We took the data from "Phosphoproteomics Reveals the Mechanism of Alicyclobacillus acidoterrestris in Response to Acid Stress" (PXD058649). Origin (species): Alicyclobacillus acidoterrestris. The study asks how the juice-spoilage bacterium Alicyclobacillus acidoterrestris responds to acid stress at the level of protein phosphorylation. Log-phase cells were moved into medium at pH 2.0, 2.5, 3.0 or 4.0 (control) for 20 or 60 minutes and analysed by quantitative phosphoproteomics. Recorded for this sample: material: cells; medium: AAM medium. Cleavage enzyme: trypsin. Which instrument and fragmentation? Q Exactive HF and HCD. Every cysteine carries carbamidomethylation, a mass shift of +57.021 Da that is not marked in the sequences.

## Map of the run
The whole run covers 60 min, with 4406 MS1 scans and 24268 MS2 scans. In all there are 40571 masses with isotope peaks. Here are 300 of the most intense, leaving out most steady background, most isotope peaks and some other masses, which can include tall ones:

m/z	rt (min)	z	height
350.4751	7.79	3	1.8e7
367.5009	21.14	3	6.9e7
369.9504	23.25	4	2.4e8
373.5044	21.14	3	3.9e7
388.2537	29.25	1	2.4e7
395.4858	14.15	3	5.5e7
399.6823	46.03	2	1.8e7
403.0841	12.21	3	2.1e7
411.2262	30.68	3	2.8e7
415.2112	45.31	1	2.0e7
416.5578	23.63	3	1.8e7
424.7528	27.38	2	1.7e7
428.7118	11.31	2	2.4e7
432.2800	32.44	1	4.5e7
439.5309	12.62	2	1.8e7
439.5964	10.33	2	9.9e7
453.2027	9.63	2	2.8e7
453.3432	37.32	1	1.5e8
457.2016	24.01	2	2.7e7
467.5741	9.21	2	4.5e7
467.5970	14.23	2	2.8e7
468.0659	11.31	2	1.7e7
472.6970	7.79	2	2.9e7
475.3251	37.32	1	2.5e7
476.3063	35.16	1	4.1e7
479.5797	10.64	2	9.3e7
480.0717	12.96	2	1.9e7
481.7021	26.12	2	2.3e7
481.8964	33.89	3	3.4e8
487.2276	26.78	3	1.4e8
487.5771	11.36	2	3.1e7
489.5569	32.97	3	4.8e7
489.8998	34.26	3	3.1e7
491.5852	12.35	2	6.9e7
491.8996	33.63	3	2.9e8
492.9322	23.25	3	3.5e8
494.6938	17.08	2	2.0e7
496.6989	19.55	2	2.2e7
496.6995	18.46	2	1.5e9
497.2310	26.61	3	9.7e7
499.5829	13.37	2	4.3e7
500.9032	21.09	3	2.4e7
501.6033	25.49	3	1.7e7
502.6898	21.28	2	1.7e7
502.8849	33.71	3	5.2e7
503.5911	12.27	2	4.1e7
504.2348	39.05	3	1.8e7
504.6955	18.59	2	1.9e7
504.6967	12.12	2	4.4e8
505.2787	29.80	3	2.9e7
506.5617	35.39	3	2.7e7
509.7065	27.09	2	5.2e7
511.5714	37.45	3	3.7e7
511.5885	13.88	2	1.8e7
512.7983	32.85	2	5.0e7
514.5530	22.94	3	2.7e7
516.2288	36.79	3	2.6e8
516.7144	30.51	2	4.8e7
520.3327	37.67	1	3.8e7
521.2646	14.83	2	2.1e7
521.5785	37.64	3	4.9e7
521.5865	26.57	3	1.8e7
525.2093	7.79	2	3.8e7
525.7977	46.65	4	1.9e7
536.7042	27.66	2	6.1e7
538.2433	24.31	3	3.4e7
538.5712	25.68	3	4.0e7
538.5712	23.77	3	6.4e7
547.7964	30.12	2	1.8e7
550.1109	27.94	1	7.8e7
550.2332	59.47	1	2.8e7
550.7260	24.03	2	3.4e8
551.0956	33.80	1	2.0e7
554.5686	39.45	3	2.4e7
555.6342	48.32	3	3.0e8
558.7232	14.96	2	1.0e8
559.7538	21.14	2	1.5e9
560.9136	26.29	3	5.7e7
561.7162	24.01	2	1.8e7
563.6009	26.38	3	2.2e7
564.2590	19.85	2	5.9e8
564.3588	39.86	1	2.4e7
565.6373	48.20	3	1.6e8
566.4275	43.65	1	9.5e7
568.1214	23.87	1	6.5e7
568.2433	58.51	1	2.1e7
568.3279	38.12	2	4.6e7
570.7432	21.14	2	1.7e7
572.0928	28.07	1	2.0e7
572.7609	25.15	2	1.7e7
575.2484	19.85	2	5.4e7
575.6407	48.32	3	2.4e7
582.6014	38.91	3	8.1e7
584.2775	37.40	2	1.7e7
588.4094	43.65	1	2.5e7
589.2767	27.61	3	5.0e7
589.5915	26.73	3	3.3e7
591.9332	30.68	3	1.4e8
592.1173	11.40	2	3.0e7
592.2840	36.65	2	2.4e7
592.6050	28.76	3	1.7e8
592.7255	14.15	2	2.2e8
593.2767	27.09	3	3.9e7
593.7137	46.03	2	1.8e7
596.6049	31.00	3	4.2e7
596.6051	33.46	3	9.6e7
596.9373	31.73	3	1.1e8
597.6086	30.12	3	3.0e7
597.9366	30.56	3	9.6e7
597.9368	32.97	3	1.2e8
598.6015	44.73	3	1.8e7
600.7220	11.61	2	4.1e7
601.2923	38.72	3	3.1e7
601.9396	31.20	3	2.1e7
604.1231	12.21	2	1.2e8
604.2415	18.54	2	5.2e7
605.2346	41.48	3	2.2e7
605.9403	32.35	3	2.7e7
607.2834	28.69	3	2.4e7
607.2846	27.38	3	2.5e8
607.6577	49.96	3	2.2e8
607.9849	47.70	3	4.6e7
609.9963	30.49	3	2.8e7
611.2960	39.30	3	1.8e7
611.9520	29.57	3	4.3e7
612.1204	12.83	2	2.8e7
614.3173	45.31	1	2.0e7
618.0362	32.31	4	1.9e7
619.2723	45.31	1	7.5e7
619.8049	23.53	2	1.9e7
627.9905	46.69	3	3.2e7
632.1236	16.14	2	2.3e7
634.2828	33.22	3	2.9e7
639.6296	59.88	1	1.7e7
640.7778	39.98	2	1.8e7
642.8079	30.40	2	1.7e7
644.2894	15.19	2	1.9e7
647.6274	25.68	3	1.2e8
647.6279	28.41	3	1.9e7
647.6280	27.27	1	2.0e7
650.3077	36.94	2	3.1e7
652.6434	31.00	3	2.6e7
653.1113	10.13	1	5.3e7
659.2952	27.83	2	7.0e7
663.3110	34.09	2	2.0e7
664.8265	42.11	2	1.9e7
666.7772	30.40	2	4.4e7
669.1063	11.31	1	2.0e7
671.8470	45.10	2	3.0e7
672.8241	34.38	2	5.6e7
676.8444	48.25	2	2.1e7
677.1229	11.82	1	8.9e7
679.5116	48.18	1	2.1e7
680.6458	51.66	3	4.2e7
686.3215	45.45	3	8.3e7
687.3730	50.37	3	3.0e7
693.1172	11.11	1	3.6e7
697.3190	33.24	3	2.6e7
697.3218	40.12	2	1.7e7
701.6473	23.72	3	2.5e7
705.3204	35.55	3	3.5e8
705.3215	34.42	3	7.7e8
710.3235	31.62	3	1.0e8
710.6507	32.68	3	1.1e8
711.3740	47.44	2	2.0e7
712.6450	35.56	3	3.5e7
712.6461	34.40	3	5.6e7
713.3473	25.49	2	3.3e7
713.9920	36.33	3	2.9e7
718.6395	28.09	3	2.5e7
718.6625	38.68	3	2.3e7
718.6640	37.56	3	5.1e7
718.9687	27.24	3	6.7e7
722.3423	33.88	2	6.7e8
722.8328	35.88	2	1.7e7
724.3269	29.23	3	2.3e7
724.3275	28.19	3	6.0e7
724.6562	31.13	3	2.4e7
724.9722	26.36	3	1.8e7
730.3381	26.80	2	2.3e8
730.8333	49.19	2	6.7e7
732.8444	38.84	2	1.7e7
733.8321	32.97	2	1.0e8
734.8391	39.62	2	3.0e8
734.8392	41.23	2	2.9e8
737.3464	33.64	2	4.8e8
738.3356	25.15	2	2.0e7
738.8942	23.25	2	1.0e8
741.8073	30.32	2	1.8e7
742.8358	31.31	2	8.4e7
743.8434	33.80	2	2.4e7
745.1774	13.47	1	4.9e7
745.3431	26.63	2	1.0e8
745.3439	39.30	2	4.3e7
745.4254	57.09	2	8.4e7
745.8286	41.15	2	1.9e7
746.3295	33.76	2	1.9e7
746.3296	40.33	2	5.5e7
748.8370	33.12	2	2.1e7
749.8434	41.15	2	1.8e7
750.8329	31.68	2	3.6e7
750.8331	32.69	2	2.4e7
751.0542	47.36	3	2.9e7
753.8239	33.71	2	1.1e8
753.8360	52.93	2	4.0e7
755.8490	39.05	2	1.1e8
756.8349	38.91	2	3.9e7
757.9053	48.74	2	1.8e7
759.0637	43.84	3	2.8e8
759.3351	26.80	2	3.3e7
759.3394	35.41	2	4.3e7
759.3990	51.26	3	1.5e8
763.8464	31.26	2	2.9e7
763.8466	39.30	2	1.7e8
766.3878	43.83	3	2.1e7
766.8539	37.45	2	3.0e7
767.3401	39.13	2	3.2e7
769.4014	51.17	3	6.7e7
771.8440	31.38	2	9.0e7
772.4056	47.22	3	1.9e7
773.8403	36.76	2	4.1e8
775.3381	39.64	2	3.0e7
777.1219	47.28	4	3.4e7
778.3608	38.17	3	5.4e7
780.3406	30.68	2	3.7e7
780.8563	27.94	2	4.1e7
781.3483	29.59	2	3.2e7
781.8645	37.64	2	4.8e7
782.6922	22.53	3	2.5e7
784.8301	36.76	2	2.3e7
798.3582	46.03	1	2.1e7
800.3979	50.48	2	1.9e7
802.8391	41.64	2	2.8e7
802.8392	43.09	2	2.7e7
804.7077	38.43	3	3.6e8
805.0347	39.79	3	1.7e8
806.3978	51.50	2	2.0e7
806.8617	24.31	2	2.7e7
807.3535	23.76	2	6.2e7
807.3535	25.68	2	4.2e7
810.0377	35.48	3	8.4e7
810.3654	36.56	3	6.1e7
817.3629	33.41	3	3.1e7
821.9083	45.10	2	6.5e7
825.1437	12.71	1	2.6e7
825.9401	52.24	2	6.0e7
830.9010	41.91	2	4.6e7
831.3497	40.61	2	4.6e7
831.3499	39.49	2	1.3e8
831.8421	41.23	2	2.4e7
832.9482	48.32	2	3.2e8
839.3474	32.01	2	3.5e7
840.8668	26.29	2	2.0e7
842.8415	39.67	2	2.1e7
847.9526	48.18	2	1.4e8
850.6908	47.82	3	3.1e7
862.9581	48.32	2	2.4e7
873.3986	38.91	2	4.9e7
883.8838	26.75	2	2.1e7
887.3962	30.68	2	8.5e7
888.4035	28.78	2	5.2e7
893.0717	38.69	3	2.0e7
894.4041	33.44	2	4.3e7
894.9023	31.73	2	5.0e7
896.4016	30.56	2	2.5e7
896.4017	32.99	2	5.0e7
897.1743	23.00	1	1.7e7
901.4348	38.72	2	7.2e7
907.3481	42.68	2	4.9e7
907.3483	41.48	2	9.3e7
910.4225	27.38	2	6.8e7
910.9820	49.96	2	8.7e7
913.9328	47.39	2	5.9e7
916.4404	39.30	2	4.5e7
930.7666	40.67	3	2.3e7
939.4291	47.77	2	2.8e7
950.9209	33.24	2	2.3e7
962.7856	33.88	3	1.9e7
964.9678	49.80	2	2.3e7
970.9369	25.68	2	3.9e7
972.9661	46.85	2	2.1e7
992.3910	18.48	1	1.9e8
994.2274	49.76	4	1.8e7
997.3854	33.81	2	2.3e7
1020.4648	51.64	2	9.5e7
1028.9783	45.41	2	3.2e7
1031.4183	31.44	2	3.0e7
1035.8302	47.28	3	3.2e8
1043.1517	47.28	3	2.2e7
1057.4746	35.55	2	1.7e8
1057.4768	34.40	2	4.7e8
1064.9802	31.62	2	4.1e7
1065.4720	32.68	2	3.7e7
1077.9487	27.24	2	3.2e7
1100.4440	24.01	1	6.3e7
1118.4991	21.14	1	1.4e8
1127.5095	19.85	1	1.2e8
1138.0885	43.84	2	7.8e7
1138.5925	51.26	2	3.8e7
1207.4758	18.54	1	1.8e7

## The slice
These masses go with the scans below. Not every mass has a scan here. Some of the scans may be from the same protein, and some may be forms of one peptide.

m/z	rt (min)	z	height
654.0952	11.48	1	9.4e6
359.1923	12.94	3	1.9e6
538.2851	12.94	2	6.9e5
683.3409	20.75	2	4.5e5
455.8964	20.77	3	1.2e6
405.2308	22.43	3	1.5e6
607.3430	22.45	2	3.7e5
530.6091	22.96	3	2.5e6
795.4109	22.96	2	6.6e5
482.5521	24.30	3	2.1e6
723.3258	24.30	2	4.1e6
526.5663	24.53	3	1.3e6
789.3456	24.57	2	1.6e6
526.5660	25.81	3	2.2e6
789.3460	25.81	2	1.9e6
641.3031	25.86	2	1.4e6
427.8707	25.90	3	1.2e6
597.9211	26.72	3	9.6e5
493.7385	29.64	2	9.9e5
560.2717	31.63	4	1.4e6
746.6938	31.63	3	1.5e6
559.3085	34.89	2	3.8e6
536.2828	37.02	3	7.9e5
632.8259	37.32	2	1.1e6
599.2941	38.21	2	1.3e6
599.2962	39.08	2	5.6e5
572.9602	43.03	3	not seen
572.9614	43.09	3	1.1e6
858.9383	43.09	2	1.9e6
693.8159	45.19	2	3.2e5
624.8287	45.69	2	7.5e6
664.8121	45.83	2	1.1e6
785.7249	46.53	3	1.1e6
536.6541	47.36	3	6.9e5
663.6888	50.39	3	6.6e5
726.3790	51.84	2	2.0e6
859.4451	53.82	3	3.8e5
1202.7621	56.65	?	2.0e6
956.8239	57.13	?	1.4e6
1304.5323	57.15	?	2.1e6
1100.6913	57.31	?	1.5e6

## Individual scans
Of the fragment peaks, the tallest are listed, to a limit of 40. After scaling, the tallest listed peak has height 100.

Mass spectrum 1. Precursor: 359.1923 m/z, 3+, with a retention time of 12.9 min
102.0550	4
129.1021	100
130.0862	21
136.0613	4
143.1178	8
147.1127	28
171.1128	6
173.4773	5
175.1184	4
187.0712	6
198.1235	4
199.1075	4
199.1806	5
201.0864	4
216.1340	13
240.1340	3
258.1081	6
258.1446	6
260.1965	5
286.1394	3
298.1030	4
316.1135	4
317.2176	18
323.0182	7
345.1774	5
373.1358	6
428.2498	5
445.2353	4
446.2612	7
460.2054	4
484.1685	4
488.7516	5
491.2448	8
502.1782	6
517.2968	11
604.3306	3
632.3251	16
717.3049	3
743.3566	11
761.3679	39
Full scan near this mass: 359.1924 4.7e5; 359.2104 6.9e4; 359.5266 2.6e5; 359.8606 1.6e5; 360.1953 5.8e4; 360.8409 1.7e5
Fragment matches:
147.1127 → y1
260.1965 → y2
317.2176 → y3
446.2612 → y4
517.2968 → y5
632.3251 → y6
761.3679 → y7
445.2353 → y8++
488.7516 → y9++
129.1021 → y1-H2O
130.0862 → y1-NH3
428.2498 → y4-H2O
743.3566 → y7-H2O
143.1178 → int GI-CO
171.1128 → int GI
187.0712 → int DA
198.1235 → int SK-H2O
201.0864 → int AE
216.1340 → int SK
240.1340 → int KE-H2O
258.1081 → int AEG
258.1446 → int KE
298.1030 → int EDA-H2O
316.1135 → int EDA
345.1774 → int SKE
373.1358 → int DAEG
460.2054 → int SKED
102.0550 → immonium E
Top candidate: VSKEDAEGIK (prob. 99%)
Source protein: Large ribosomal subunit protein bL12 (rplL, T0BZS6)

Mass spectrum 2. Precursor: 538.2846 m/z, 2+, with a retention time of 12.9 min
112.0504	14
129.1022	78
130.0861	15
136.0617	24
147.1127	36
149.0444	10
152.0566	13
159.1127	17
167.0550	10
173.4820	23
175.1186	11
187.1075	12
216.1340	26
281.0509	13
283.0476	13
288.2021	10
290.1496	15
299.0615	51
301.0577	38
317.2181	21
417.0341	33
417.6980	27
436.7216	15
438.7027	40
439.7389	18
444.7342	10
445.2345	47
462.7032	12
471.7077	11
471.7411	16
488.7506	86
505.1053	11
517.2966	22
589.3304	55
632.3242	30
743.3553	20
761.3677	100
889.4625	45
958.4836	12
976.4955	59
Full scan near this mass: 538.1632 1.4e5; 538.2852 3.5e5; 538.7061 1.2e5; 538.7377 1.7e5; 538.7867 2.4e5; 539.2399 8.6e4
Same neutral mass as scan 1, in a different charge state and at about the same time. The peaks in common include scan 1's y1, y3, y5, y6, y7, y8++ and y9++.
Fragment matches:
147.1127 → y1
317.2181 → y3
517.2966 → y5
632.3242 → y6
761.3677 → y7
889.4625 → y8
445.2345 → y8++
976.4955 → y9
488.7506 → y9++
187.1075 → b2
129.1022 → y1-H2O
130.0861 → y1-NH3
743.3553 → y7-H2O
436.7216 → y8-NH3++
958.4836 → y9-H2O
159.1127 → a2
216.1340 → int SK
Top candidate: VSKEDAEGIK (prob. 99%)
Source protein: Large ribosomal subunit protein bL12 (rplL, T0BZS6)

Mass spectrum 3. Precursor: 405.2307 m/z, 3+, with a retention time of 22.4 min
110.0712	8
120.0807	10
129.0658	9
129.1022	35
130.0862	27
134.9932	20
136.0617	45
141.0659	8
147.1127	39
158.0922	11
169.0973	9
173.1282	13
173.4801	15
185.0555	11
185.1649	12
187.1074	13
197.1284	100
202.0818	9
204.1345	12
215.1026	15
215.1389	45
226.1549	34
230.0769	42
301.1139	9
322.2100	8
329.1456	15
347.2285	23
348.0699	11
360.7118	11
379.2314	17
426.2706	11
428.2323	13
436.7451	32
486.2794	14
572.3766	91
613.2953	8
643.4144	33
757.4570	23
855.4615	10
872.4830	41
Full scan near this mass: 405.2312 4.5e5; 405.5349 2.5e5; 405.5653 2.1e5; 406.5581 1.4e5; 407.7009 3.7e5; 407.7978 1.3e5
Fragment matches:
147.1127 → y1
347.2285 → y3
572.3766 → y5
643.4144 → y6
322.2100 → y6++
757.4570 → y7
379.2314 → y7++
872.4830 → y8
436.7451 → y8++
486.2794 → y9++
129.1022 → y1-H2O
130.0862 → y1-NH3
855.4615 → y8-NH3
428.2323 → y8-NH3++
215.1389 → a2
169.0973 → int AP
187.1074 → int VD-CO
202.0818 → int DN-CO
215.1026 → int VD
226.1549 → int PK
230.0769 → int DN
301.1139 → int DNA
329.1456 → int VDN
426.2706 → int PKSI
Top candidate: ELVDNAPKSIK (prob. 99%)
Source protein: Large ribosomal subunit protein bL12 (rplL, T0BZS6)

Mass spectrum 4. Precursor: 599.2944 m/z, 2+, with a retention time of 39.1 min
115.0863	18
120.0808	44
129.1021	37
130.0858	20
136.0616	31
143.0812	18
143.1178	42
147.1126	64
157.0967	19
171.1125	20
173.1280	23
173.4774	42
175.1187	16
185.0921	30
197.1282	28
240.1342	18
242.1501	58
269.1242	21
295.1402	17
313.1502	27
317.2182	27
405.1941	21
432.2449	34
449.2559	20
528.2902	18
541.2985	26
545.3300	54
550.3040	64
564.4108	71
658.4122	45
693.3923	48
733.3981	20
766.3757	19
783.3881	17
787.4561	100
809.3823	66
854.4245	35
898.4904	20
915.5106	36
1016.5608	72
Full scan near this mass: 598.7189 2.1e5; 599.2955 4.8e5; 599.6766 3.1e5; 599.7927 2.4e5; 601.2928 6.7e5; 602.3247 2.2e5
Fragment matches:
147.1126 → y1
317.2182 → y3
432.2449 → y4
545.3300 → y5
658.4122 → y6
787.4561 → y7
915.5106 → y8
1016.5608 → y9
129.1021 → y1-H2O
130.0858 → y1-NH3
898.4904 → y8-NH3
449.2559 → y8-H2O++
185.0921 → b2-H3PO4
313.1502 → b3-H3PO4
783.3881 → b7-H3PO4
854.4245 → b8-H3PO4
550.3040 → precursor-H3PO4++
143.1178 → int AV-CO
171.1125 → int AV
Top candidate: T(+79.97)TQEILDAVK (prob. 85%); or TT(+79.97)QEILDAVK (prob. 15%)
The fragments leave the site open.
Source protein: Large ribosomal subunit protein bL12 (rplL, T0BZS6)

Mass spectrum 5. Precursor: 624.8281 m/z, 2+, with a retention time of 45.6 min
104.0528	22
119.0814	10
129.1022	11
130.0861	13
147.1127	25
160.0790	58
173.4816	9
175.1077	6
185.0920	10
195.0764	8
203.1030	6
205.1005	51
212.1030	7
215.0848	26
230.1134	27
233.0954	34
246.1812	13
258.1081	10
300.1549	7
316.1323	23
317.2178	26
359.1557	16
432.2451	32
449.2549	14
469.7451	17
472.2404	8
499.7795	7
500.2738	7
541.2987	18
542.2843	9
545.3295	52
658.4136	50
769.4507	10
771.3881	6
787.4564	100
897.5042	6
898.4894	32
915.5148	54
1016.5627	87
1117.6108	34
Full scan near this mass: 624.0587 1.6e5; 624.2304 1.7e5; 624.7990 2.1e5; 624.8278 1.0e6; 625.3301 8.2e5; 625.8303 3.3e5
Relative to scan 4, this peptide measures about 51.07 Da heavier. The peaks in common include scan 4's y1, y3, y4, y5, y6, y7, y8 and y9.
Fragment matches:
147.1127 → y1
246.1812 → y2
317.2178 → y3
432.2451 → y4
545.3295 → y5
658.4136 → y6
787.4564 → y7
915.5148 → y8
1016.5627 → y9
1117.6108 → y10
233.0954 → b2
129.1022 → y1-H2O
130.0861 → y1-NH3
769.4507 → y7-H2O
897.5042 → y8-H2O
898.4894 → y8-NH3
449.2549 → y8-H2O++
499.7795 → y9-H2O++
500.2738 → y9-NH3++
215.0848 → b2-H2O
316.1323 → b3-H2O
205.1005 → a2
175.1077 → int TT-CO
185.0920 → int TT-H2O
203.1030 → int TT
212.1030 → int TQ-H2O
230.1134 → int TQ
258.1081 → int QE
300.1549 → int LDA
359.1557 → int TQE
472.2404 → int TQEI
104.0528 → immonium M
Top candidate: MTTQEILDAVK (prob. 99%)
Source protein: Large ribosomal subunit protein bL12 (rplL, T0BZS6)

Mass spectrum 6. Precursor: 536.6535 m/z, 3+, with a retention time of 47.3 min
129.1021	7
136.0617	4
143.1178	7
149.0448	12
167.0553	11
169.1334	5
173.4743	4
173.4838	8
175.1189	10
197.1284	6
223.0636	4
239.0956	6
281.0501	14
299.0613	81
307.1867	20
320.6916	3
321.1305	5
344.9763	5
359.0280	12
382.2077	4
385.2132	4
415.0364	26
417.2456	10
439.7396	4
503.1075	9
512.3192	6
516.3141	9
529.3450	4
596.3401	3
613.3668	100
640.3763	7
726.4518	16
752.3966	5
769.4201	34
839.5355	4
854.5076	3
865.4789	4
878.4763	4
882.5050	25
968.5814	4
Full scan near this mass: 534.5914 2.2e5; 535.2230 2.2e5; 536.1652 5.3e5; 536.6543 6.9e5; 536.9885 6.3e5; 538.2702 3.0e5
Fragment matches:
175.1189 → y1
417.2456 → y3
516.3141 → y4
613.3668 → y5
307.1867 → y5++
726.4518 → y6
839.5355 → y7
968.5814 → y8
512.3192 → b5
640.3763 → b6
320.6916 → b6++
769.4201 → b7
385.2132 → b7++
882.5050 → b8
596.3401 → y5-NH3
382.2077 → b4-NH3
752.3966 → b7-NH3
865.4789 → b8-NH3
854.5076 → a8
169.1334 → int PV-CO
197.1284 → int PV
Top candidate: KVGNIQEILPVLER (prob. 99%)
Source protein: Chaperonin GroEL (groL, T0BTI8)

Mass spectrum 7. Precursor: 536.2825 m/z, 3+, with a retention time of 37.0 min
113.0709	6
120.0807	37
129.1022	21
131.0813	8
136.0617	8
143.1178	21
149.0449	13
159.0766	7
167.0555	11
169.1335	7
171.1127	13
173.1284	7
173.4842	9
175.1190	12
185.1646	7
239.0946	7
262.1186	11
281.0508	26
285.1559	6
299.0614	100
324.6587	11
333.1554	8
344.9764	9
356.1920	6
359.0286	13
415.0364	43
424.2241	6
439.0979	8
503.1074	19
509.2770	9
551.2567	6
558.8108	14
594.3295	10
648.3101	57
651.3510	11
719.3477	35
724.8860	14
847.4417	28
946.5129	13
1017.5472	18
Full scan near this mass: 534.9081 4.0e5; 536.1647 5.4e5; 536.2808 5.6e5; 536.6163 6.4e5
Fragment matches:
175.1190 → y1
551.2567 → y5
648.3101 → y6
324.6587 → y6++
719.3477 → y7
847.4417 → y8
424.2241 → y8++
946.5129 → y9
1017.5472 → y10
509.2770 → y10++
558.8108 → y11++
594.3295 → y12++
651.3510 → y13++
724.8860 → y14++
159.0766 → b2
131.0813 → a2
143.1178 → int AV-CO
171.1127 → int AV
262.1186 → int FN
285.1559 → int NAV
333.1554 → int FNA
356.1920 → int NAVA
120.0807 → immonium F
Top candidate: GTFNAVAVKAPGFGDR (prob. 99%)
Source protein: Chaperonin GroEL (groL, T0BTI8)

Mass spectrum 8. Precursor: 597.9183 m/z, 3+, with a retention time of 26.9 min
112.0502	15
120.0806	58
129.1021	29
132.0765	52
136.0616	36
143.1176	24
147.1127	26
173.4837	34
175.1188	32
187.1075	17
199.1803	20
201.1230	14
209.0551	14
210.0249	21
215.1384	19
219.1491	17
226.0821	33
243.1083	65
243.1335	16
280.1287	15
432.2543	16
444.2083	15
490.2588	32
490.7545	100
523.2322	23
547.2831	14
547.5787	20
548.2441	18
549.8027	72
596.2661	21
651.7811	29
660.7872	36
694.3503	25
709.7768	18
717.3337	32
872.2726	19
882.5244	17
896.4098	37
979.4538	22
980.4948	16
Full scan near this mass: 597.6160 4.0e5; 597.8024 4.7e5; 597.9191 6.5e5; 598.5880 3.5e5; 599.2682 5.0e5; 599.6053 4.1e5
Fragment matches:
147.1127 → y1
432.2543 → y3
547.2831 → y4
694.3503 → y5
896.4098 → y7
243.1083 → b2
129.1021 → y1-H2O
979.4538 → y8-H3PO4
709.7768 → y11-H2O++
226.0821 → b2-NH3
596.2661 → b5-H2O
548.2441 → int FDRE
120.0806 → immonium F
Top candidate: NQIEETT(+79.97)SDFDREK (prob. 60%); or NQIEET(+79.97)TSDFDREK (prob. 30%)
The fragments leave the site open.
Source protein: Chaperonin GroEL (groL, T0BTI8)

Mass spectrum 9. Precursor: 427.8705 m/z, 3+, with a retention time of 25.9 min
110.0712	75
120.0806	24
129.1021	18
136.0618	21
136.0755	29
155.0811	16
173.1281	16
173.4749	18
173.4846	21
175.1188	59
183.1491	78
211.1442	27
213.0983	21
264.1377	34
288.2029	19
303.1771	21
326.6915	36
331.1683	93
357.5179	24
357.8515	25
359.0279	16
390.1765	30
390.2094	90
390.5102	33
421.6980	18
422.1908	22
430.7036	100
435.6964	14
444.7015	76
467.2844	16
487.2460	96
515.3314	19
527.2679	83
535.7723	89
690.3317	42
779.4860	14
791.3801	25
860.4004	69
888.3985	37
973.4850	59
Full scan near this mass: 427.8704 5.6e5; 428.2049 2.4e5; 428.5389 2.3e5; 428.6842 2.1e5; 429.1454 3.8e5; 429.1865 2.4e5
Fragment matches:
175.1188 → y1
303.1771 → y2
390.2094 → y3
527.2679 → y4
264.1377 → y4++
690.3317 → y5
791.3801 → y6
390.1765 → y9+++
211.1442 → b2
860.4004 → y7-H3PO4
430.7036 → y7-H3PO4++
973.4850 → y8-H3PO4
487.2460 → y8-H3PO4++
535.7723 → y9-H3PO4++
183.1491 → a2
422.1908 → precursor-NH3+++
110.0712 → immonium H
136.0755 → immonium Y
390.5102 → y9+++ isotope
Top candidate: IPLS(+79.97)TYHSQR (prob. 98%)
Source protein: DNA gyrase subunit A (gyrA, A0A9E7D1J0)

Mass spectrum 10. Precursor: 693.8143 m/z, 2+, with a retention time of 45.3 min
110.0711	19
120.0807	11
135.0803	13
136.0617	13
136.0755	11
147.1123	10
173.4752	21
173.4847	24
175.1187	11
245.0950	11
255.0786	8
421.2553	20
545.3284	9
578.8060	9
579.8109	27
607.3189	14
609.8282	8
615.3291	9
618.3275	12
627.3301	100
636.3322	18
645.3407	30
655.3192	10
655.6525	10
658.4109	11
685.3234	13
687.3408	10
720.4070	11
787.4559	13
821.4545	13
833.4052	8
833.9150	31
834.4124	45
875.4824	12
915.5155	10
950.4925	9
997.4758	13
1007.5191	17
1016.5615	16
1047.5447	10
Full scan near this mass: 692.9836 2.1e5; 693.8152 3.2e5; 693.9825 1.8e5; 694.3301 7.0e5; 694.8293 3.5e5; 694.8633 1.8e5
Relative to scan 5, the neutral mass is about 137.97 Da heavier. Recurring here: scan 5's y1, y5, y6, y7, y8 and y9.
Fragment matches:
147.1123 → y1
545.3284 → y5
658.4109 → y6
787.4559 → y7
915.5155 → y8
1016.5615 → y9
Top candidate: (+42.01)-M(+15.99)T(+79.97)TQEILDAVK (prob. 85%); or (+42.01)-M(+15.99)TT(+79.97)QEILDAVK (prob. 5%)
The fragments leave the site open.
Source protein: Large ribosomal subunit protein bL12 (rplL, T0BZS6)

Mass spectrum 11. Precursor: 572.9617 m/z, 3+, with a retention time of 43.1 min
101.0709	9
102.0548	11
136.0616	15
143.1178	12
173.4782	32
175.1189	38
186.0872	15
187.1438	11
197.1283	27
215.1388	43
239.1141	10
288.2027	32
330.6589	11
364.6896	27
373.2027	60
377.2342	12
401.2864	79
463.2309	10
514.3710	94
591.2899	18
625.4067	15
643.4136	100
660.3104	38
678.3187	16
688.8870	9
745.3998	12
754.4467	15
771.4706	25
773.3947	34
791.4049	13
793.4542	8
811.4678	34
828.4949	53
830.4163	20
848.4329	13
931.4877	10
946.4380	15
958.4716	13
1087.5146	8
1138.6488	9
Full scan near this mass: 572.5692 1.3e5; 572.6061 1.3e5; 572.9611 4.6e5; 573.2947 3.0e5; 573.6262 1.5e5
Fragment matches:
175.1189 → y1
288.2027 → y2
401.2864 → y3
514.3710 → y4
643.4136 → y5
771.4706 → y6
828.4949 → y7
625.4067 → y5-H2O
754.4467 → y6-NH3
377.2342 → y6-H2O++
811.4678 → y7-NH3
1138.6488 → y10-H2O
688.8870 → y12-H3PO4++
463.2309 → b4-H3PO4
591.2899 → b5-H3PO4
678.3187 → b6-H3PO4
791.4049 → b7-H3PO4
848.4329 → b8-H3PO4
102.0548 → a1
215.1388 → a2
186.0872 → int GQ
101.0709 → immonium Q
Top candidate: EIT(+79.97)HQSIGQELLIR (prob. 60%); or EITHQS(+79.97)IGQELLIR (prob. 40%)
The fragments leave the site open.
Source protein: Translation initiation factor IF-3 (infC, A0A9E6ZS41)

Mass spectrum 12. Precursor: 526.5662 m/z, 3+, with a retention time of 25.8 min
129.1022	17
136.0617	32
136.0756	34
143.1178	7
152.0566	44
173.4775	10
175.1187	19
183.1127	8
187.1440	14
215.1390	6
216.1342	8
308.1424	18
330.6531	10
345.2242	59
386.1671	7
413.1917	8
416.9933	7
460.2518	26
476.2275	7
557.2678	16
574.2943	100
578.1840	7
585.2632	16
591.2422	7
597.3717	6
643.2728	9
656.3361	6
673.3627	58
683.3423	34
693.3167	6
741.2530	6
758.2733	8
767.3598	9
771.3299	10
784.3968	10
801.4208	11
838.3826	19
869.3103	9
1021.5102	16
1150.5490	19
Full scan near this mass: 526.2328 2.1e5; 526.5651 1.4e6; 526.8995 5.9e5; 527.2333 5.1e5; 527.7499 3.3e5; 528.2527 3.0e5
Fragment matches:
175.1187 → y1
345.2242 → y3
460.2518 → y4
574.2943 → y5
673.3627 → y6
801.4208 → y7
1021.5102 → y9
1150.5490 → y10
557.2678 → y5-NH3
656.3361 → y6-NH3
784.3968 → y7-NH3
386.1671 → int VNDG
136.0756 → immonium Y
Top candidate: MS(+79.97)KEGYQVNDGIR selected as M+1 (prob. 99%)
Source protein: Translation initiation factor IF-3 (infC, A0A9E6ZS41)

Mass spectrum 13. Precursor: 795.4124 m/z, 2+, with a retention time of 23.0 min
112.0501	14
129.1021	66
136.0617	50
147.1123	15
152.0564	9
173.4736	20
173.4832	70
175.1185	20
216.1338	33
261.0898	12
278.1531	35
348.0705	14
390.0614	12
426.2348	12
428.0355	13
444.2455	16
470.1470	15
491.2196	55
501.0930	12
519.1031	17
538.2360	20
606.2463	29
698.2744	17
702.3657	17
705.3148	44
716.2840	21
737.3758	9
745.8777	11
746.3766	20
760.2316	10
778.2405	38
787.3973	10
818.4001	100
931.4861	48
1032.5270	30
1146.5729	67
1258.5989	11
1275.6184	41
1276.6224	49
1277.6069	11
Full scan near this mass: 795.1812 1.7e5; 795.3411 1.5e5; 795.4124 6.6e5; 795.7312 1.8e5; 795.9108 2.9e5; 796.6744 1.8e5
Fragment matches:
175.1185 → y1
491.2196 → y5
606.2463 → y6
705.3148 → y7
818.4001 → y8
931.4861 → y9
1032.5270 → y10
1146.5729 → y11
1275.6184 → y12
702.3657 → y13++
745.8777 → y14++
444.2455 → b4
1258.5989 → y12-NH3
426.2348 → b4-H2O
216.1338 → int SK
1276.6224 → y12 isotope
Top candidate: VSKENTIIVDGSGDR (prob. 99%)
Source protein: Chaperonin GroEL (groL, T0BTI8)

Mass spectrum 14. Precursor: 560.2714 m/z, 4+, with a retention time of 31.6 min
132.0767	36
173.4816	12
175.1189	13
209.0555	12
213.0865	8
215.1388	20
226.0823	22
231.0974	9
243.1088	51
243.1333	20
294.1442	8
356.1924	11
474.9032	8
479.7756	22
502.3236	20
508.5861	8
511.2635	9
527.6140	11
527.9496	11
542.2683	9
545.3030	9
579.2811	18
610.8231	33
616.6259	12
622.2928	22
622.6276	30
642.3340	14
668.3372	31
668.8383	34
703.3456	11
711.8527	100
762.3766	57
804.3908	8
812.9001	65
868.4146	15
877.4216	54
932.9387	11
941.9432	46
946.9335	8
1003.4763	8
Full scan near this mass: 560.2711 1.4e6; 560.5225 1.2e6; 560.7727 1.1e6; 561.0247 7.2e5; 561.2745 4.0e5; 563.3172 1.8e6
Fragment matches:
175.1189 → y1
545.3030 → y4
479.7756 → y7++
610.8231 → y9++
668.3372 → y10++
711.8527 → y11++
474.9032 → y11+++
762.3766 → y12++
508.5861 → y12+++
812.9001 → y13++
542.2683 → y13+++
877.4216 → y14++
941.9432 → y15++
243.1088 → b2
356.1924 → b3
703.3456 → y11-NH3++
804.3908 → y13-NH3++
868.4146 → y14-H2O++
932.9387 → y15-H2O++
226.0823 → b2-NH3
213.0865 → int ET-H2O
215.1388 → int IE-CO
231.0974 → int ET
243.1333 → int IE
668.8383 → y10++ isotope
Top candidate: NQIEETTSDFDREKLQER (prob. 99%)
Source protein: Chaperonin GroEL (groL, T0BTI8)

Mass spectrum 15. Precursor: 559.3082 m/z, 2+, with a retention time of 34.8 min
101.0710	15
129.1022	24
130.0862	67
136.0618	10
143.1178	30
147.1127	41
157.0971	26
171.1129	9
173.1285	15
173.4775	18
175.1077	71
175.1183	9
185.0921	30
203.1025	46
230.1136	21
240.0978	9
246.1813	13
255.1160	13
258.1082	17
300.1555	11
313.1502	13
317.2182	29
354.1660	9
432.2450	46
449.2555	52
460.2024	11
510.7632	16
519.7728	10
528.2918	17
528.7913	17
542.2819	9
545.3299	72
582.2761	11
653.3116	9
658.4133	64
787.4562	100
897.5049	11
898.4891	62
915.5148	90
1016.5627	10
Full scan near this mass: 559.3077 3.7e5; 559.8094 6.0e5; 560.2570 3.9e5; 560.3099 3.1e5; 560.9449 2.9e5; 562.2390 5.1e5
Compared with scan 4, the neutral mass is about 79.97 Da lighter. The peaks in common include scan 4's y1, y3, y4, y5, y6, y7, y8 and y9.
Fragment matches:
147.1127 → y1
246.1813 → y2
317.2182 → y3
432.2450 → y4
545.3299 → y5
658.4133 → y6
787.4562 → y7
915.5148 → y8
1016.5627 → y9
203.1025 → b2
460.2024 → b4
129.1022 → y1-H2O
130.0862 → y1-NH3
897.5049 → y8-H2O
898.4891 → y8-NH3
449.2555 → y8-H2O++
185.0921 → b2-H2O
313.1502 → b3-H2O
175.1077 → a2
143.1178 → int AV-CO
171.1129 → int AV
230.1136 → int TQ
240.0978 → int QE-H2O
258.1082 → int QE
300.1555 → int LDA
101.0710 → immonium Q
Top candidate: TTQEILDAVK (prob. 99%)
Source protein: Large ribosomal subunit protein bL12 (rplL, T0BZS6)

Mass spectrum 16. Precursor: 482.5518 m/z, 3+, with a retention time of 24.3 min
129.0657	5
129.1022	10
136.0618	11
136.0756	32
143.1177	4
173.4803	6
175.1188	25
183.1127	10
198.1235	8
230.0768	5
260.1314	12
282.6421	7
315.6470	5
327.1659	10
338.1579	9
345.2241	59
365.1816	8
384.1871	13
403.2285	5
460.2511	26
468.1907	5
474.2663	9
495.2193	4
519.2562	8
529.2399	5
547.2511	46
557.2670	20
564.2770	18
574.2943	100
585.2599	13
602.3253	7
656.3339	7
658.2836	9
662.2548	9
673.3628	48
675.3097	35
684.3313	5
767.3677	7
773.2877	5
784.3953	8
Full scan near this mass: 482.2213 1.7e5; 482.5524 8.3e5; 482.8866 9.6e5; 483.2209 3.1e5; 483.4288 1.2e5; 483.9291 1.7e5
Fragment matches:
175.1188 → y1
345.2241 → y3
460.2511 → y4
574.2943 → y5
673.3628 → y6
773.2877 → b6
557.2670 → y5-NH3
656.3339 → y6-NH3
784.3953 → y7-NH3
198.1235 → b2-H3PO4
327.1659 → b3-H3PO4
384.1871 → b4-H3PO4
547.2511 → b5-H3PO4
675.3097 → b6-H3PO4
338.1579 → b6-H3PO4++
230.0768 → int ND
136.0756 → immonium Y
Top candidate: S(+79.97)KEGYQVNDGIR (prob. 99%)
Source protein: Translation initiation factor IF-3 (infC, A0A9E6ZS41)

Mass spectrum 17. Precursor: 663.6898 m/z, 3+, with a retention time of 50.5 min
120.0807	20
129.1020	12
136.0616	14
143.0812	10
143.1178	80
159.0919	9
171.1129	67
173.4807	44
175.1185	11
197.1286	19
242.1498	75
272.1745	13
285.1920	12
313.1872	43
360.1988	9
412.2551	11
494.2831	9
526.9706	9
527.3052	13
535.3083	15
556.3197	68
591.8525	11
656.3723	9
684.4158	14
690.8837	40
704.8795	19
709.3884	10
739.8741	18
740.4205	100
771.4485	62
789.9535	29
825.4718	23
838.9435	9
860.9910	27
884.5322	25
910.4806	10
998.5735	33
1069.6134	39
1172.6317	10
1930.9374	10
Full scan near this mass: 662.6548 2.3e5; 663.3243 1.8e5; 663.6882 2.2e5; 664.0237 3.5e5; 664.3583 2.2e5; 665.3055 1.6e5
Fragment matches:
175.1185 → y1
360.1988 → y3
556.3197 → y5
684.4158 → y6
771.4485 → y7
884.5322 → y8
998.5735 → y9
1069.6134 → y10
535.3083 → y10++
591.8525 → y11++
656.3723 → y12++
739.8741 → y13++
838.9435 → y15++
171.1129 → b2
242.1498 → b3
313.1872 → b4
412.2551 → b5
690.8837 → y13-H3PO4++
740.4205 → y14-H3PO4++
789.9535 → y15-H3PO4++
825.4718 → y16-H3PO4++
860.9910 → y17-H3PO4++
709.3884 → b8-H3PO4
143.1178 → a2
285.1920 → a4
143.0812 → int AA
197.1286 → int PV
Top candidate: AVAAVVS(+79.97)EIANISKPVQGR (prob. 99%)
Source protein: Chaperonin GroEL (groL, T0BTI8)

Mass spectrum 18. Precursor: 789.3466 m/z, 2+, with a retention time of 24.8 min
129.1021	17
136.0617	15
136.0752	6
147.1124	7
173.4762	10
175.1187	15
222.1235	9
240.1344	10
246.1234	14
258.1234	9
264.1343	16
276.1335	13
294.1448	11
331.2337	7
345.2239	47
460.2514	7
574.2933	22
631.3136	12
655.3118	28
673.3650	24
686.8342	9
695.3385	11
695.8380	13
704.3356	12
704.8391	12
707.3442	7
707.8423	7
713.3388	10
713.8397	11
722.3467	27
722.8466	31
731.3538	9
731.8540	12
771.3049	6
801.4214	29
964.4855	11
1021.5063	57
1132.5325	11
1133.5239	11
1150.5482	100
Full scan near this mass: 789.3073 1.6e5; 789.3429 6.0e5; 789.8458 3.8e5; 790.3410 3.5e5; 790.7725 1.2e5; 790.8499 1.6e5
Fragment matches:
175.1187 → y1
345.2239 → y3
460.2514 → y4
574.2933 → y5
673.3650 → y6
801.4214 → y7
964.4855 → y8
1021.5063 → y9
1150.5482 → y10
1132.5325 → y10-H2O
1133.5239 → y10-NH3
631.3136 → y11-NH3++
136.0752 → immonium Y
Top candidate: MS(+79.97)KEGYQVNDGIR selected as M+1 (prob. 99%)
Source protein: Translation initiation factor IF-3 (infC, A0A9E6ZS41)

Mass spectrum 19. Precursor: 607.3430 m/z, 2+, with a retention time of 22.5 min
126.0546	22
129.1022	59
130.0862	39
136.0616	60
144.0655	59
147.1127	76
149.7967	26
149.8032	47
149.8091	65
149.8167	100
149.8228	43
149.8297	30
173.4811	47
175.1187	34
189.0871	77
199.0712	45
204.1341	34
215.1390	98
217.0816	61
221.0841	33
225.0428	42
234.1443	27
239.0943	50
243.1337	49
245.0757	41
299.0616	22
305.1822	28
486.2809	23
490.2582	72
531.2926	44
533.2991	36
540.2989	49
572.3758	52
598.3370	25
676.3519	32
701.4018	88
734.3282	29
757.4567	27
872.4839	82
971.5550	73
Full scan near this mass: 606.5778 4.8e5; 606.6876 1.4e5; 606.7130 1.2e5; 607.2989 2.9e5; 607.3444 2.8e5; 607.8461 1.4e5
The same neutral mass as scan 3, in a different charge state and at about the same time. Recurring here: that scan's y1, y5, y7, y8 and y9++.
Fragment matches:
147.1127 → y1
572.3758 → y5
757.4567 → y7
872.4839 → y8
971.5550 → y9
486.2809 → y9++
243.1337 → b2
129.1022 → y1-H2O
130.0862 → y1-NH3
215.1390 → a2
598.3370 → precursor-H2O++
Top candidate: ELVDNAPKSIK (prob. 99%)
Source protein: Large ribosomal subunit protein bL12 (rplL, T0BZS6)

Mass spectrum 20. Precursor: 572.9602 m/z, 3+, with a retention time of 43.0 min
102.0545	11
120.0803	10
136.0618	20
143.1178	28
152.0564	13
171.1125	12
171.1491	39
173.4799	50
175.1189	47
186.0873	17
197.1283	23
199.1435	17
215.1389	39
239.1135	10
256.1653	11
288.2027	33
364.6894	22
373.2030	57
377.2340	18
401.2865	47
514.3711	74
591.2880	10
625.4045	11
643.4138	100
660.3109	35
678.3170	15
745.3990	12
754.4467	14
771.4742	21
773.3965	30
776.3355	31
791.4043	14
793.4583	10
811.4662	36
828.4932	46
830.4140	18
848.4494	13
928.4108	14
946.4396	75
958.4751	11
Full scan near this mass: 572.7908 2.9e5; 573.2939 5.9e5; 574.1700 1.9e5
Fragment matches:
175.1189 → y1
288.2027 → y2
401.2865 → y3
514.3711 → y4
643.4138 → y5
771.4742 → y6
828.4932 → y7
625.4045 → y5-H2O
754.4467 → y6-NH3
377.2340 → y6-H2O++
811.4662 → y7-NH3
591.2880 → b5-H3PO4
678.3170 → b6-H3PO4
791.4043 → b7-H3PO4
102.0545 → a1
215.1389 → a2
143.1178 → int IG-CO
171.1125 → int IG
186.0873 → int GQ
Top candidate: EIT(+79.97)HQSIGQELLIR (prob. 55%); or EITHQS(+79.97)IGQELLIR (prob. 40%)
The fragments leave the site open.
Source protein: Translation initiation factor IF-3 (infC, A0A9E6ZS41)

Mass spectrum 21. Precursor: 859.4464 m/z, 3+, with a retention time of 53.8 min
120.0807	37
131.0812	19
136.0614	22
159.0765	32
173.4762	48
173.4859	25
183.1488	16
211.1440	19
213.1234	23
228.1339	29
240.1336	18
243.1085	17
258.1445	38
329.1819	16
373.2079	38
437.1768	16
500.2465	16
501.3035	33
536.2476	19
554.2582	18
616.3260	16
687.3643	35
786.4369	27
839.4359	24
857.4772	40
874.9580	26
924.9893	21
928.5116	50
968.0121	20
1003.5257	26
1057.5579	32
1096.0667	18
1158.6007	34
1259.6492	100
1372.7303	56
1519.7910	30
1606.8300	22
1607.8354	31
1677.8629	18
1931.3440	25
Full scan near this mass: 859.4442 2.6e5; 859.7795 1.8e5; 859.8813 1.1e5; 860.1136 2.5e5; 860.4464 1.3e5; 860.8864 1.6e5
Fragment matches:
373.2079 → y3
501.3035 → y4
616.3260 → y5
687.3643 → y6
786.4369 → y7
857.4772 → y8
928.5116 → y9
1057.5579 → y10
1158.6007 → y11
1259.6492 → y12
1372.7303 → y13
1606.8300 → y15
1677.8629 → y16
839.4359 → y16++
874.9580 → y17++
968.0121 → y19++
1003.5257 → y20++
1096.0667 → y22++
159.0765 → b2
258.1445 → b3
500.2465 → b5
1519.7910 → b16
240.1336 → b3-H2O
554.2582 → b6-NH3
131.0812 → a2
228.1339 → int VQ
243.1085 → int QN
329.1819 → int AASV
120.0807 → immonium F
1607.8354 → y15 isotope
Top candidate: SAVQNAASVAASFLTTEAAVADKPEK (prob. 99%)
Source protein: Chaperonin GroEL (groL, T0BTI8)

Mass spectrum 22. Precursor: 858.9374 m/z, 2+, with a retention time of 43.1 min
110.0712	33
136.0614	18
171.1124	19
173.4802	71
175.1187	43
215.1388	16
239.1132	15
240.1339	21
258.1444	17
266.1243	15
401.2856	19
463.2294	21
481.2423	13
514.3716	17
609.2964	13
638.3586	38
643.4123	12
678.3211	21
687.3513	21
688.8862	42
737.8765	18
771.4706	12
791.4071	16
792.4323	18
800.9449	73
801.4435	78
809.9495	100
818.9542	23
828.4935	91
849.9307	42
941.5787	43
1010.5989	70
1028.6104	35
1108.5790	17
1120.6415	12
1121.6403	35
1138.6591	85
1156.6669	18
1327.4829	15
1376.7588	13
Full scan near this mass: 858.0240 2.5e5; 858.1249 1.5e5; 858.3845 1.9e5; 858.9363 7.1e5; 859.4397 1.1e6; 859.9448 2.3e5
Fragment matches:
175.1187 → y1
401.2856 → y3
514.3716 → y4
643.4123 → y5
771.4706 → y6
828.4935 → y7
941.5787 → y8
1108.5790 → y9
687.3513 → y11++
737.8765 → y12++
481.2423 → b4
609.2964 → b5
1010.5989 → y9-H3PO4
1138.6591 → y10-H3PO4
638.3586 → y11-H3PO4++
1376.7588 → y12-H3PO4
688.8862 → y12-H3PO4++
463.2294 → b4-H2O
678.3211 → b6-H3PO4
791.4071 → b7-H3PO4
215.1388 → a2
809.9495 → precursor-H3PO4++
849.9307 → precursor-H2O++
171.1124 → int IG
239.1132 → int TH
266.1243 → int HQ
110.0712 → immonium H
Top candidate: EITHQS(+79.97)IGQELLIR (prob. 99%)
Source protein: Translation initiation factor IF-3 (infC, A0A9E6ZS41)

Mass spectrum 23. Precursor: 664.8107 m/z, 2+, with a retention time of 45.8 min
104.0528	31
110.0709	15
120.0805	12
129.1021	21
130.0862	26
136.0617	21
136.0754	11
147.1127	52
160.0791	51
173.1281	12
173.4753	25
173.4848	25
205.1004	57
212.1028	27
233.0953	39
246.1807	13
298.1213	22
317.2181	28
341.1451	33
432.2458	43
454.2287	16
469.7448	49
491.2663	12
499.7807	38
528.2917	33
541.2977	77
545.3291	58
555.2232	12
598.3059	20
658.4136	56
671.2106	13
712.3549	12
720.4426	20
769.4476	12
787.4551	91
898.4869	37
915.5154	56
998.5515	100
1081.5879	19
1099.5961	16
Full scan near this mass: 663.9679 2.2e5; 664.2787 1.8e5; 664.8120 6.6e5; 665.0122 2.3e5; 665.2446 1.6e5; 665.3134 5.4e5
Compared with scan 5, this peptide measures about 79.97 Da heavier. The peaks in common include that scan's y1, y2, y3, y4, y5, y6, y7 and y8.
Fragment matches:
147.1127 → y1
246.1807 → y2
317.2181 → y3
432.2458 → y4
545.3291 → y5
658.4136 → y6
787.4551 → y7
915.5154 → y8
233.0953 → b2
671.2106 → b5
129.1021 → y1-H2O
130.0862 → y1-NH3
769.4476 → y7-H2O
898.4869 → y8-NH3
998.5515 → y9-H3PO4
499.7807 → y9-H3PO4++
1099.5961 → y10-H3PO4
205.1004 → a2
104.0528 → immonium M
Top candidate: MTT(+79.97)QEILDAVK (prob. 99%)
Source protein: Large ribosomal subunit protein bL12 (rplL, T0BZS6)

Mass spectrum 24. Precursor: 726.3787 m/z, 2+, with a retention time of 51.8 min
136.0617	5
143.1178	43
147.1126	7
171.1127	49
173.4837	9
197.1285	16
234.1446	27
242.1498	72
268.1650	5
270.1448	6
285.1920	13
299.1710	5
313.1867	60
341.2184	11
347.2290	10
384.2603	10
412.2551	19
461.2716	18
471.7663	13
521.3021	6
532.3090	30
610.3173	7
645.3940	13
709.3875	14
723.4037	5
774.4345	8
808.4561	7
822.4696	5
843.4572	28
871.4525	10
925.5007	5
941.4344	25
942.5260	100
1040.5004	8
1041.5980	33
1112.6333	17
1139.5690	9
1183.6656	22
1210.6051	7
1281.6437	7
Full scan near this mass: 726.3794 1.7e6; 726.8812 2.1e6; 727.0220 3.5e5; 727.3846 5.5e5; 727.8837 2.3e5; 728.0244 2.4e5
Compared with scan 17, the neutral mass is about 537.30 Da lighter. Shared peaks include scan 17's b2, b3, b4 and b5. Moved by the same mass: scan 17's y6 to 147.1126 (y1 here), y7 to 234.1446 (y2 here), y8 to 347.2290 (y3 here), y9 to 461.2716 (y4 here), y10 to 532.3090 (y5 here).
Fragment matches:
147.1126 → y1
234.1446 → y2
347.2290 → y3
461.2716 → y4
532.3090 → y5
645.3940 → y6
774.4345 → y7
941.4344 → y8
1040.5004 → y9
1139.5690 → y10
1210.6051 → y11
1281.6437 → y12
171.1127 → b2
242.1498 → b3
313.1867 → b4
412.2551 → b5
843.4572 → y8-H3PO4
942.5260 → y9-H3PO4
471.7663 → y9-H3PO4++
1041.5980 → y10-H3PO4
521.3021 → y10-H3PO4++
1112.6333 → y11-H3PO4
1183.6656 → y12-H3PO4
709.3875 → b8-H3PO4
822.4696 → b9-H3PO4
143.1178 → a2
285.1920 → a4
384.2603 → a5
299.1710 → int IAN
341.2184 → int VAAV
Top candidate: AVAAVVS(+79.97)EIANISK (prob. 99%)
Source protein: Chaperonin GroEL (groL, T0BTI8)

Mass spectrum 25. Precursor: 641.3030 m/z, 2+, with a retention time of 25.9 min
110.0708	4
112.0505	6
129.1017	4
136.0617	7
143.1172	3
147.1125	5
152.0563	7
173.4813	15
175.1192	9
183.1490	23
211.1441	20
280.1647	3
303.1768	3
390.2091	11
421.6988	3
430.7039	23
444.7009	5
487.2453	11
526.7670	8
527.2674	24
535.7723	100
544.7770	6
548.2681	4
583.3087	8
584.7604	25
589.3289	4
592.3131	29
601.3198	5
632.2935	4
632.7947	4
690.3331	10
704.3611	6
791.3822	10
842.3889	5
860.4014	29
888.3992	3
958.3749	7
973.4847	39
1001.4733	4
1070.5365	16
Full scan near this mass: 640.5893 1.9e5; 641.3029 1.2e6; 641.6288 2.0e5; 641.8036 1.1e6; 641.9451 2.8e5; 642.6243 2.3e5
Same neutral mass as scan 9, at another charge and at about the same time. Recurring here: that scan's b2, y1, y2, y3, y4, y5 and y6.
Fragment matches:
175.1192 → y1
303.1768 → y2
390.2091 → y3
527.2674 → y4
690.3331 → y5
791.3822 → y6
958.3749 → y7
584.7604 → y9++
211.1441 → b2
860.4014 → y7-H3PO4
430.7039 → y7-H3PO4++
973.4847 → y8-H3PO4
487.2453 → y8-H3PO4++
1070.5365 → y9-H3PO4
535.7723 → y9-H3PO4++
183.1490 → a2
592.3131 → precursor-H3PO4++
632.2935 → precursor-H2O++
632.7947 → precursor-NH3++
110.0708 → immonium H
Top candidate: IPLS(+79.97)TYHSQR (prob. 98%)
Source protein: DNA gyrase subunit A (gyrA, A0A9E7D1J0)

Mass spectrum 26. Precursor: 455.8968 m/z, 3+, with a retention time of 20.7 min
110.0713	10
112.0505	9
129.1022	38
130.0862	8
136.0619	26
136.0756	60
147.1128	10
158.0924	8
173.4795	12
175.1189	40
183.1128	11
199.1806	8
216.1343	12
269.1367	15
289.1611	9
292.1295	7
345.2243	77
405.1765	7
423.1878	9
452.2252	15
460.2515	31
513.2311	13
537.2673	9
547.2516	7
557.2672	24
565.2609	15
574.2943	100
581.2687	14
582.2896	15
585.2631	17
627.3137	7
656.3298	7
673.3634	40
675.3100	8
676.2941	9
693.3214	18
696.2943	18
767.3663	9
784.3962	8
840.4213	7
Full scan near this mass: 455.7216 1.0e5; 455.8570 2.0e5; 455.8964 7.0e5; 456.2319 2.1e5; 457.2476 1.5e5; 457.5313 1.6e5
Relative to scan 16, this peptide measures about 79.97 Da lighter. Recurring here: scan 16's y1, y3, y4, y5 and y6. Moved by the same mass: scan 16's b6 to 693.3214.
Fragment matches:
175.1189 → y1
345.2243 → y3
460.2515 → y4
574.2943 → y5
673.3634 → y6
216.1343 → b2
565.2609 → b5
693.3214 → b6
158.0924 → y1-NH3
557.2672 → y5-NH3
656.3298 → y6-NH3
784.3962 → y7-NH3
547.2516 → b5-H2O
675.3100 → b6-H2O
676.2941 → b6-NH3
537.2673 → a5
292.1295 → int YQ
136.0756 → immonium Y
Top candidate: SKEGYQVNDGIR (prob. 98%)
Source protein: Translation initiation factor IF-3 (infC, A0A9E6ZS41)

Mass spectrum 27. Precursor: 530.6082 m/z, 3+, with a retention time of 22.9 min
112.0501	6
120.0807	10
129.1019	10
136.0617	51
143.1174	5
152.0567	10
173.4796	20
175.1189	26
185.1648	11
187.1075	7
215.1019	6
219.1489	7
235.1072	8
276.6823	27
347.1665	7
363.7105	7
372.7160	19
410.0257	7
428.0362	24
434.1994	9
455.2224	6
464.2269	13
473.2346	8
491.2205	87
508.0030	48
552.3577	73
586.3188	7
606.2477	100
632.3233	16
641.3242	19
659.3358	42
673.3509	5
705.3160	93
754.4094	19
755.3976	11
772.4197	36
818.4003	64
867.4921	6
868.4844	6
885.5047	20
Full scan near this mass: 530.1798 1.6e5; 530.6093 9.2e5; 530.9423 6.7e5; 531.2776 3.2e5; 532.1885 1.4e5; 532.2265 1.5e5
The same neutral mass as scan 13, in a different charge state and at about the same time. Recurring here: scan 13's y1, y5, y6, y7 and y8.
Fragment matches:
175.1189 → y1
347.1665 → y3
434.1994 → y4
491.2205 → y5
606.2477 → y6
705.3160 → y7
818.4003 → y8
187.1075 → b2
659.3358 → b6
772.4197 → b7
885.5047 → b8
641.3242 → b6-H2O
754.4094 → b7-H2O
755.3976 → b7-NH3
867.4921 → b8-H2O
868.4844 → b8-NH3
215.1019 → int VD
473.2346 → int KENT
Top candidate: VSKENTIIVDGSGDR (prob. 99%)
Source protein: Chaperonin GroEL (groL, T0BTI8)

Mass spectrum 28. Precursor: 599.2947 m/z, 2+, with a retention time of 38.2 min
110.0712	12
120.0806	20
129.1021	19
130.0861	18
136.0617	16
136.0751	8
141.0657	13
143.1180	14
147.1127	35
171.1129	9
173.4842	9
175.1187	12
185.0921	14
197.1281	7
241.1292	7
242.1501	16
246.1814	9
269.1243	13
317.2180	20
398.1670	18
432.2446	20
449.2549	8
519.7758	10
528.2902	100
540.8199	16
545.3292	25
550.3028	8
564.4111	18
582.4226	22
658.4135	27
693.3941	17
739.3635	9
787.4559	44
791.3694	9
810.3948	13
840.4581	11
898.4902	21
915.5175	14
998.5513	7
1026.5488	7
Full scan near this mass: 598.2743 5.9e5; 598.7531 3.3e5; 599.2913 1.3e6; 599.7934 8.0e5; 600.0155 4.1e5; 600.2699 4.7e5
The same precursor as scan 4. Shared peaks include scan 4's y1, y3, y4, y5, y6, y7 and y8.
Fragment matches:
147.1127 → y1
246.1814 → y2
317.2180 → y3
432.2446 → y4
545.3292 → y5
658.4135 → y6
787.4559 → y7
915.5175 → y8
129.1021 → y1-H2O
130.0861 → y1-NH3
898.4902 → y8-NH3
449.2549 → y8-H2O++
998.5513 → y9-H2O
185.0921 → b2-H3PO4
550.3028 → precursor-H3PO4++
Top candidate: T(+79.97)TQEILDAVK (prob. 55%); or TT(+79.97)QEILDAVK (prob. 35%)
The fragments leave the site open.
Source protein: Large ribosomal subunit protein bL12 (rplL, T0BZS6)

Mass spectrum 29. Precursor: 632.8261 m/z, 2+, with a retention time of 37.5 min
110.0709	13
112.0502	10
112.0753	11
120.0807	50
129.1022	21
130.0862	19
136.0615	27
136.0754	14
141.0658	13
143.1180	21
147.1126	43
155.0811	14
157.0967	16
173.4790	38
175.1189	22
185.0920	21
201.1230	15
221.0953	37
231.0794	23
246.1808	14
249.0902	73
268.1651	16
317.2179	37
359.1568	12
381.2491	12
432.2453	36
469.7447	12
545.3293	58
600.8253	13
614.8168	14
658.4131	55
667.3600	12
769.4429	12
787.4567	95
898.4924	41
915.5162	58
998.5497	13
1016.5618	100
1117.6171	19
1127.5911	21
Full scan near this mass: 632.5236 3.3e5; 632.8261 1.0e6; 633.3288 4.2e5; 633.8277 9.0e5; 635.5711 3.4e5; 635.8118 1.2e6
Against scan 5, the neutral mass is about 16.00 Da heavier. The peaks in common include scan 5's y3, y4, y5, y6, y7, y8, y9 and y10. Shifted by that mass: scan 5's b2 to 249.0902.
Fragment matches:
147.1126 → y1
246.1808 → y2
317.2179 → y3
432.2453 → y4
545.3293 → y5
658.4131 → y6
787.4567 → y7
915.5162 → y8
1016.5618 → y9
1117.6171 → y10
249.0902 → b2
129.1022 → y1-H2O
130.0862 → y1-NH3
769.4429 → y7-H2O
898.4924 → y8-NH3
998.5497 → y9-H2O
185.0920 → b2-CH4SO
231.0794 → b2-H2O
221.0953 → a2
600.8253 → precursor-CH4SO++
359.1568 → int TQE
Top candidate: M(+15.99)TTQEILDAVK (prob. 99%)
Source protein: Large ribosomal subunit protein bL12 (rplL, T0BZS6)

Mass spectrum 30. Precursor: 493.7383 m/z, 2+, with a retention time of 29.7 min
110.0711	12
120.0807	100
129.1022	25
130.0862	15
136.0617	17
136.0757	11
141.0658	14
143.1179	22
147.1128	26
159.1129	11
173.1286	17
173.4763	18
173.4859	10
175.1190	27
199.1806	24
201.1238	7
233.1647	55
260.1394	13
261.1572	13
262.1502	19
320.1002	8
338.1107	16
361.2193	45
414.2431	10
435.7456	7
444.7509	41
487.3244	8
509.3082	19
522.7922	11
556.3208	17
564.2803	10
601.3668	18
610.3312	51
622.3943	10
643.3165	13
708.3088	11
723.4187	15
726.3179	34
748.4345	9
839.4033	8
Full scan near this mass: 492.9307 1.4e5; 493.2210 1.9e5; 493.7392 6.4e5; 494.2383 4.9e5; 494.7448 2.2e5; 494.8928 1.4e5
Fragment matches:
147.1128 → y1
487.3244 → y5
601.3668 → y6
748.4345 → y7
129.1022 → y1-H2O
130.0862 → y1-NH3
141.0658 → b2-H3PO4
643.3165 → b7-H3PO4
444.7509 → precursor-H3PO4++
120.0807 → immonium F
Top candidate: GT(+79.97)FNAVAVK (prob. 95%)
Source protein: Chaperonin GroEL (groL, T0BTI8)

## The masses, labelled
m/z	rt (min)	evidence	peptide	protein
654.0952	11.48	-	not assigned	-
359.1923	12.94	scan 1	VSKEDAEGIK	rplL
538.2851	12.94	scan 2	VSKEDAEGIK	rplL
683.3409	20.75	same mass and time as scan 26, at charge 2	SKEGYQVNDGIR	infC
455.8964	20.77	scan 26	SKEGYQVNDGIR	infC
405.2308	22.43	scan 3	ELVDNAPKSIK	rplL
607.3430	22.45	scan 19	ELVDNAPKSIK	rplL
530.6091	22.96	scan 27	VSKENTIIVDGSGDR	groL
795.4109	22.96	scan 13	VSKENTIIVDGSGDR	groL
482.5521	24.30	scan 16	S(+79.97)KEGYQVNDGIR	infC
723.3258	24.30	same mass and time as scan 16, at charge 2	S(+79.97)KEGYQVNDGIR	infC
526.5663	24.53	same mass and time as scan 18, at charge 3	MS(+79.97)KEGYQVNDGIR selected as M+1	infC
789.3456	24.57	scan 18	MS(+79.97)KEGYQVNDGIR selected as M+1	infC
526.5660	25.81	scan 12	MS(+79.97)KEGYQVNDGIR selected as M+1	infC
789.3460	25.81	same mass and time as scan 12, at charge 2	MS(+79.97)KEGYQVNDGIR selected as M+1	infC
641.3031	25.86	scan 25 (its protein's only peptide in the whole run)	IPLS(+79.97)TYHSQR	gyrA (rests on one peptide)
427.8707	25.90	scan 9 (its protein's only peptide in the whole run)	IPLS(+79.97)TYHSQR	gyrA (rests on one peptide)
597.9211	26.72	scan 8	NQIEETT(+79.97)SDFDREK (site uncertain)	groL
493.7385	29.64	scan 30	GT(+79.97)FNAVAVK	groL
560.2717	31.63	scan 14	NQIEETTSDFDREKLQER	groL
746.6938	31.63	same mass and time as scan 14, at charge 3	NQIEETTSDFDREKLQER	groL
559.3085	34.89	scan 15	TTQEILDAVK	rplL
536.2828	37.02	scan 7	GTFNAVAVKAPGFGDR	groL
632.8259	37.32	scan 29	M(+15.99)TTQEILDAVK	rplL
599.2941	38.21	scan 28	T(+79.97)TQEILDAVK (site uncertain)	rplL
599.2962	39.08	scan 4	T(+79.97)TQEILDAVK (site uncertain)	rplL
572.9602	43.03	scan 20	EIT(+79.97)HQSIGQELLIR (site uncertain)	infC
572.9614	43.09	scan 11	EIT(+79.97)HQSIGQELLIR (site uncertain)	infC
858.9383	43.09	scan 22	EITHQS(+79.97)IGQELLIR	infC
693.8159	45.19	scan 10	(+42.01)-M(+15.99)T(+79.97)TQEILDAVK (site uncertain)	rplL
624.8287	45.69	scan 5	MTTQEILDAVK	rplL
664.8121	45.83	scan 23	MTT(+79.97)QEILDAVK	rplL
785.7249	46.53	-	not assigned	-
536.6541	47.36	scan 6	KVGNIQEILPVLER	groL
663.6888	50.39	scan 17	AVAAVVS(+79.97)EIANISKPVQGR	groL
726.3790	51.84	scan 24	AVAAVVS(+79.97)EIANISK	groL
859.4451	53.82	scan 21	SAVQNAASVAASFLTTEAAVADKPEK	groL
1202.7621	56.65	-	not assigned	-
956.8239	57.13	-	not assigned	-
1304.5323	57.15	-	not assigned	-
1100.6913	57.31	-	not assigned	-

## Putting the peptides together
- Scans 1, 2, 3, 4, 5, 10, 15, 19, 23, 28 and 29: 4 peptides of Large ribosomal subunit protein bL12 (rplL, T0BZS6). These scans cover residues 1-11, 87-97 and 100-109 of its 122 residues.
- Scans 6, 7, 8, 13, 14, 17, 21, 24, 27 and 30: 9 peptides of Chaperonin GroEL (groL, T0BTI8). These scans cover residues 122-140, 224-237, 267-282, 323-337, 349-366 and 499-524 of its 541 residues.
- Scans 11, 12, 16, 18, 20, 22 and 26: 3 peptides of Translation initiation factor IF-3 (infC, A0A9E6ZS41). These scans cover residues 1-13 and 127-140 of its 173 residues.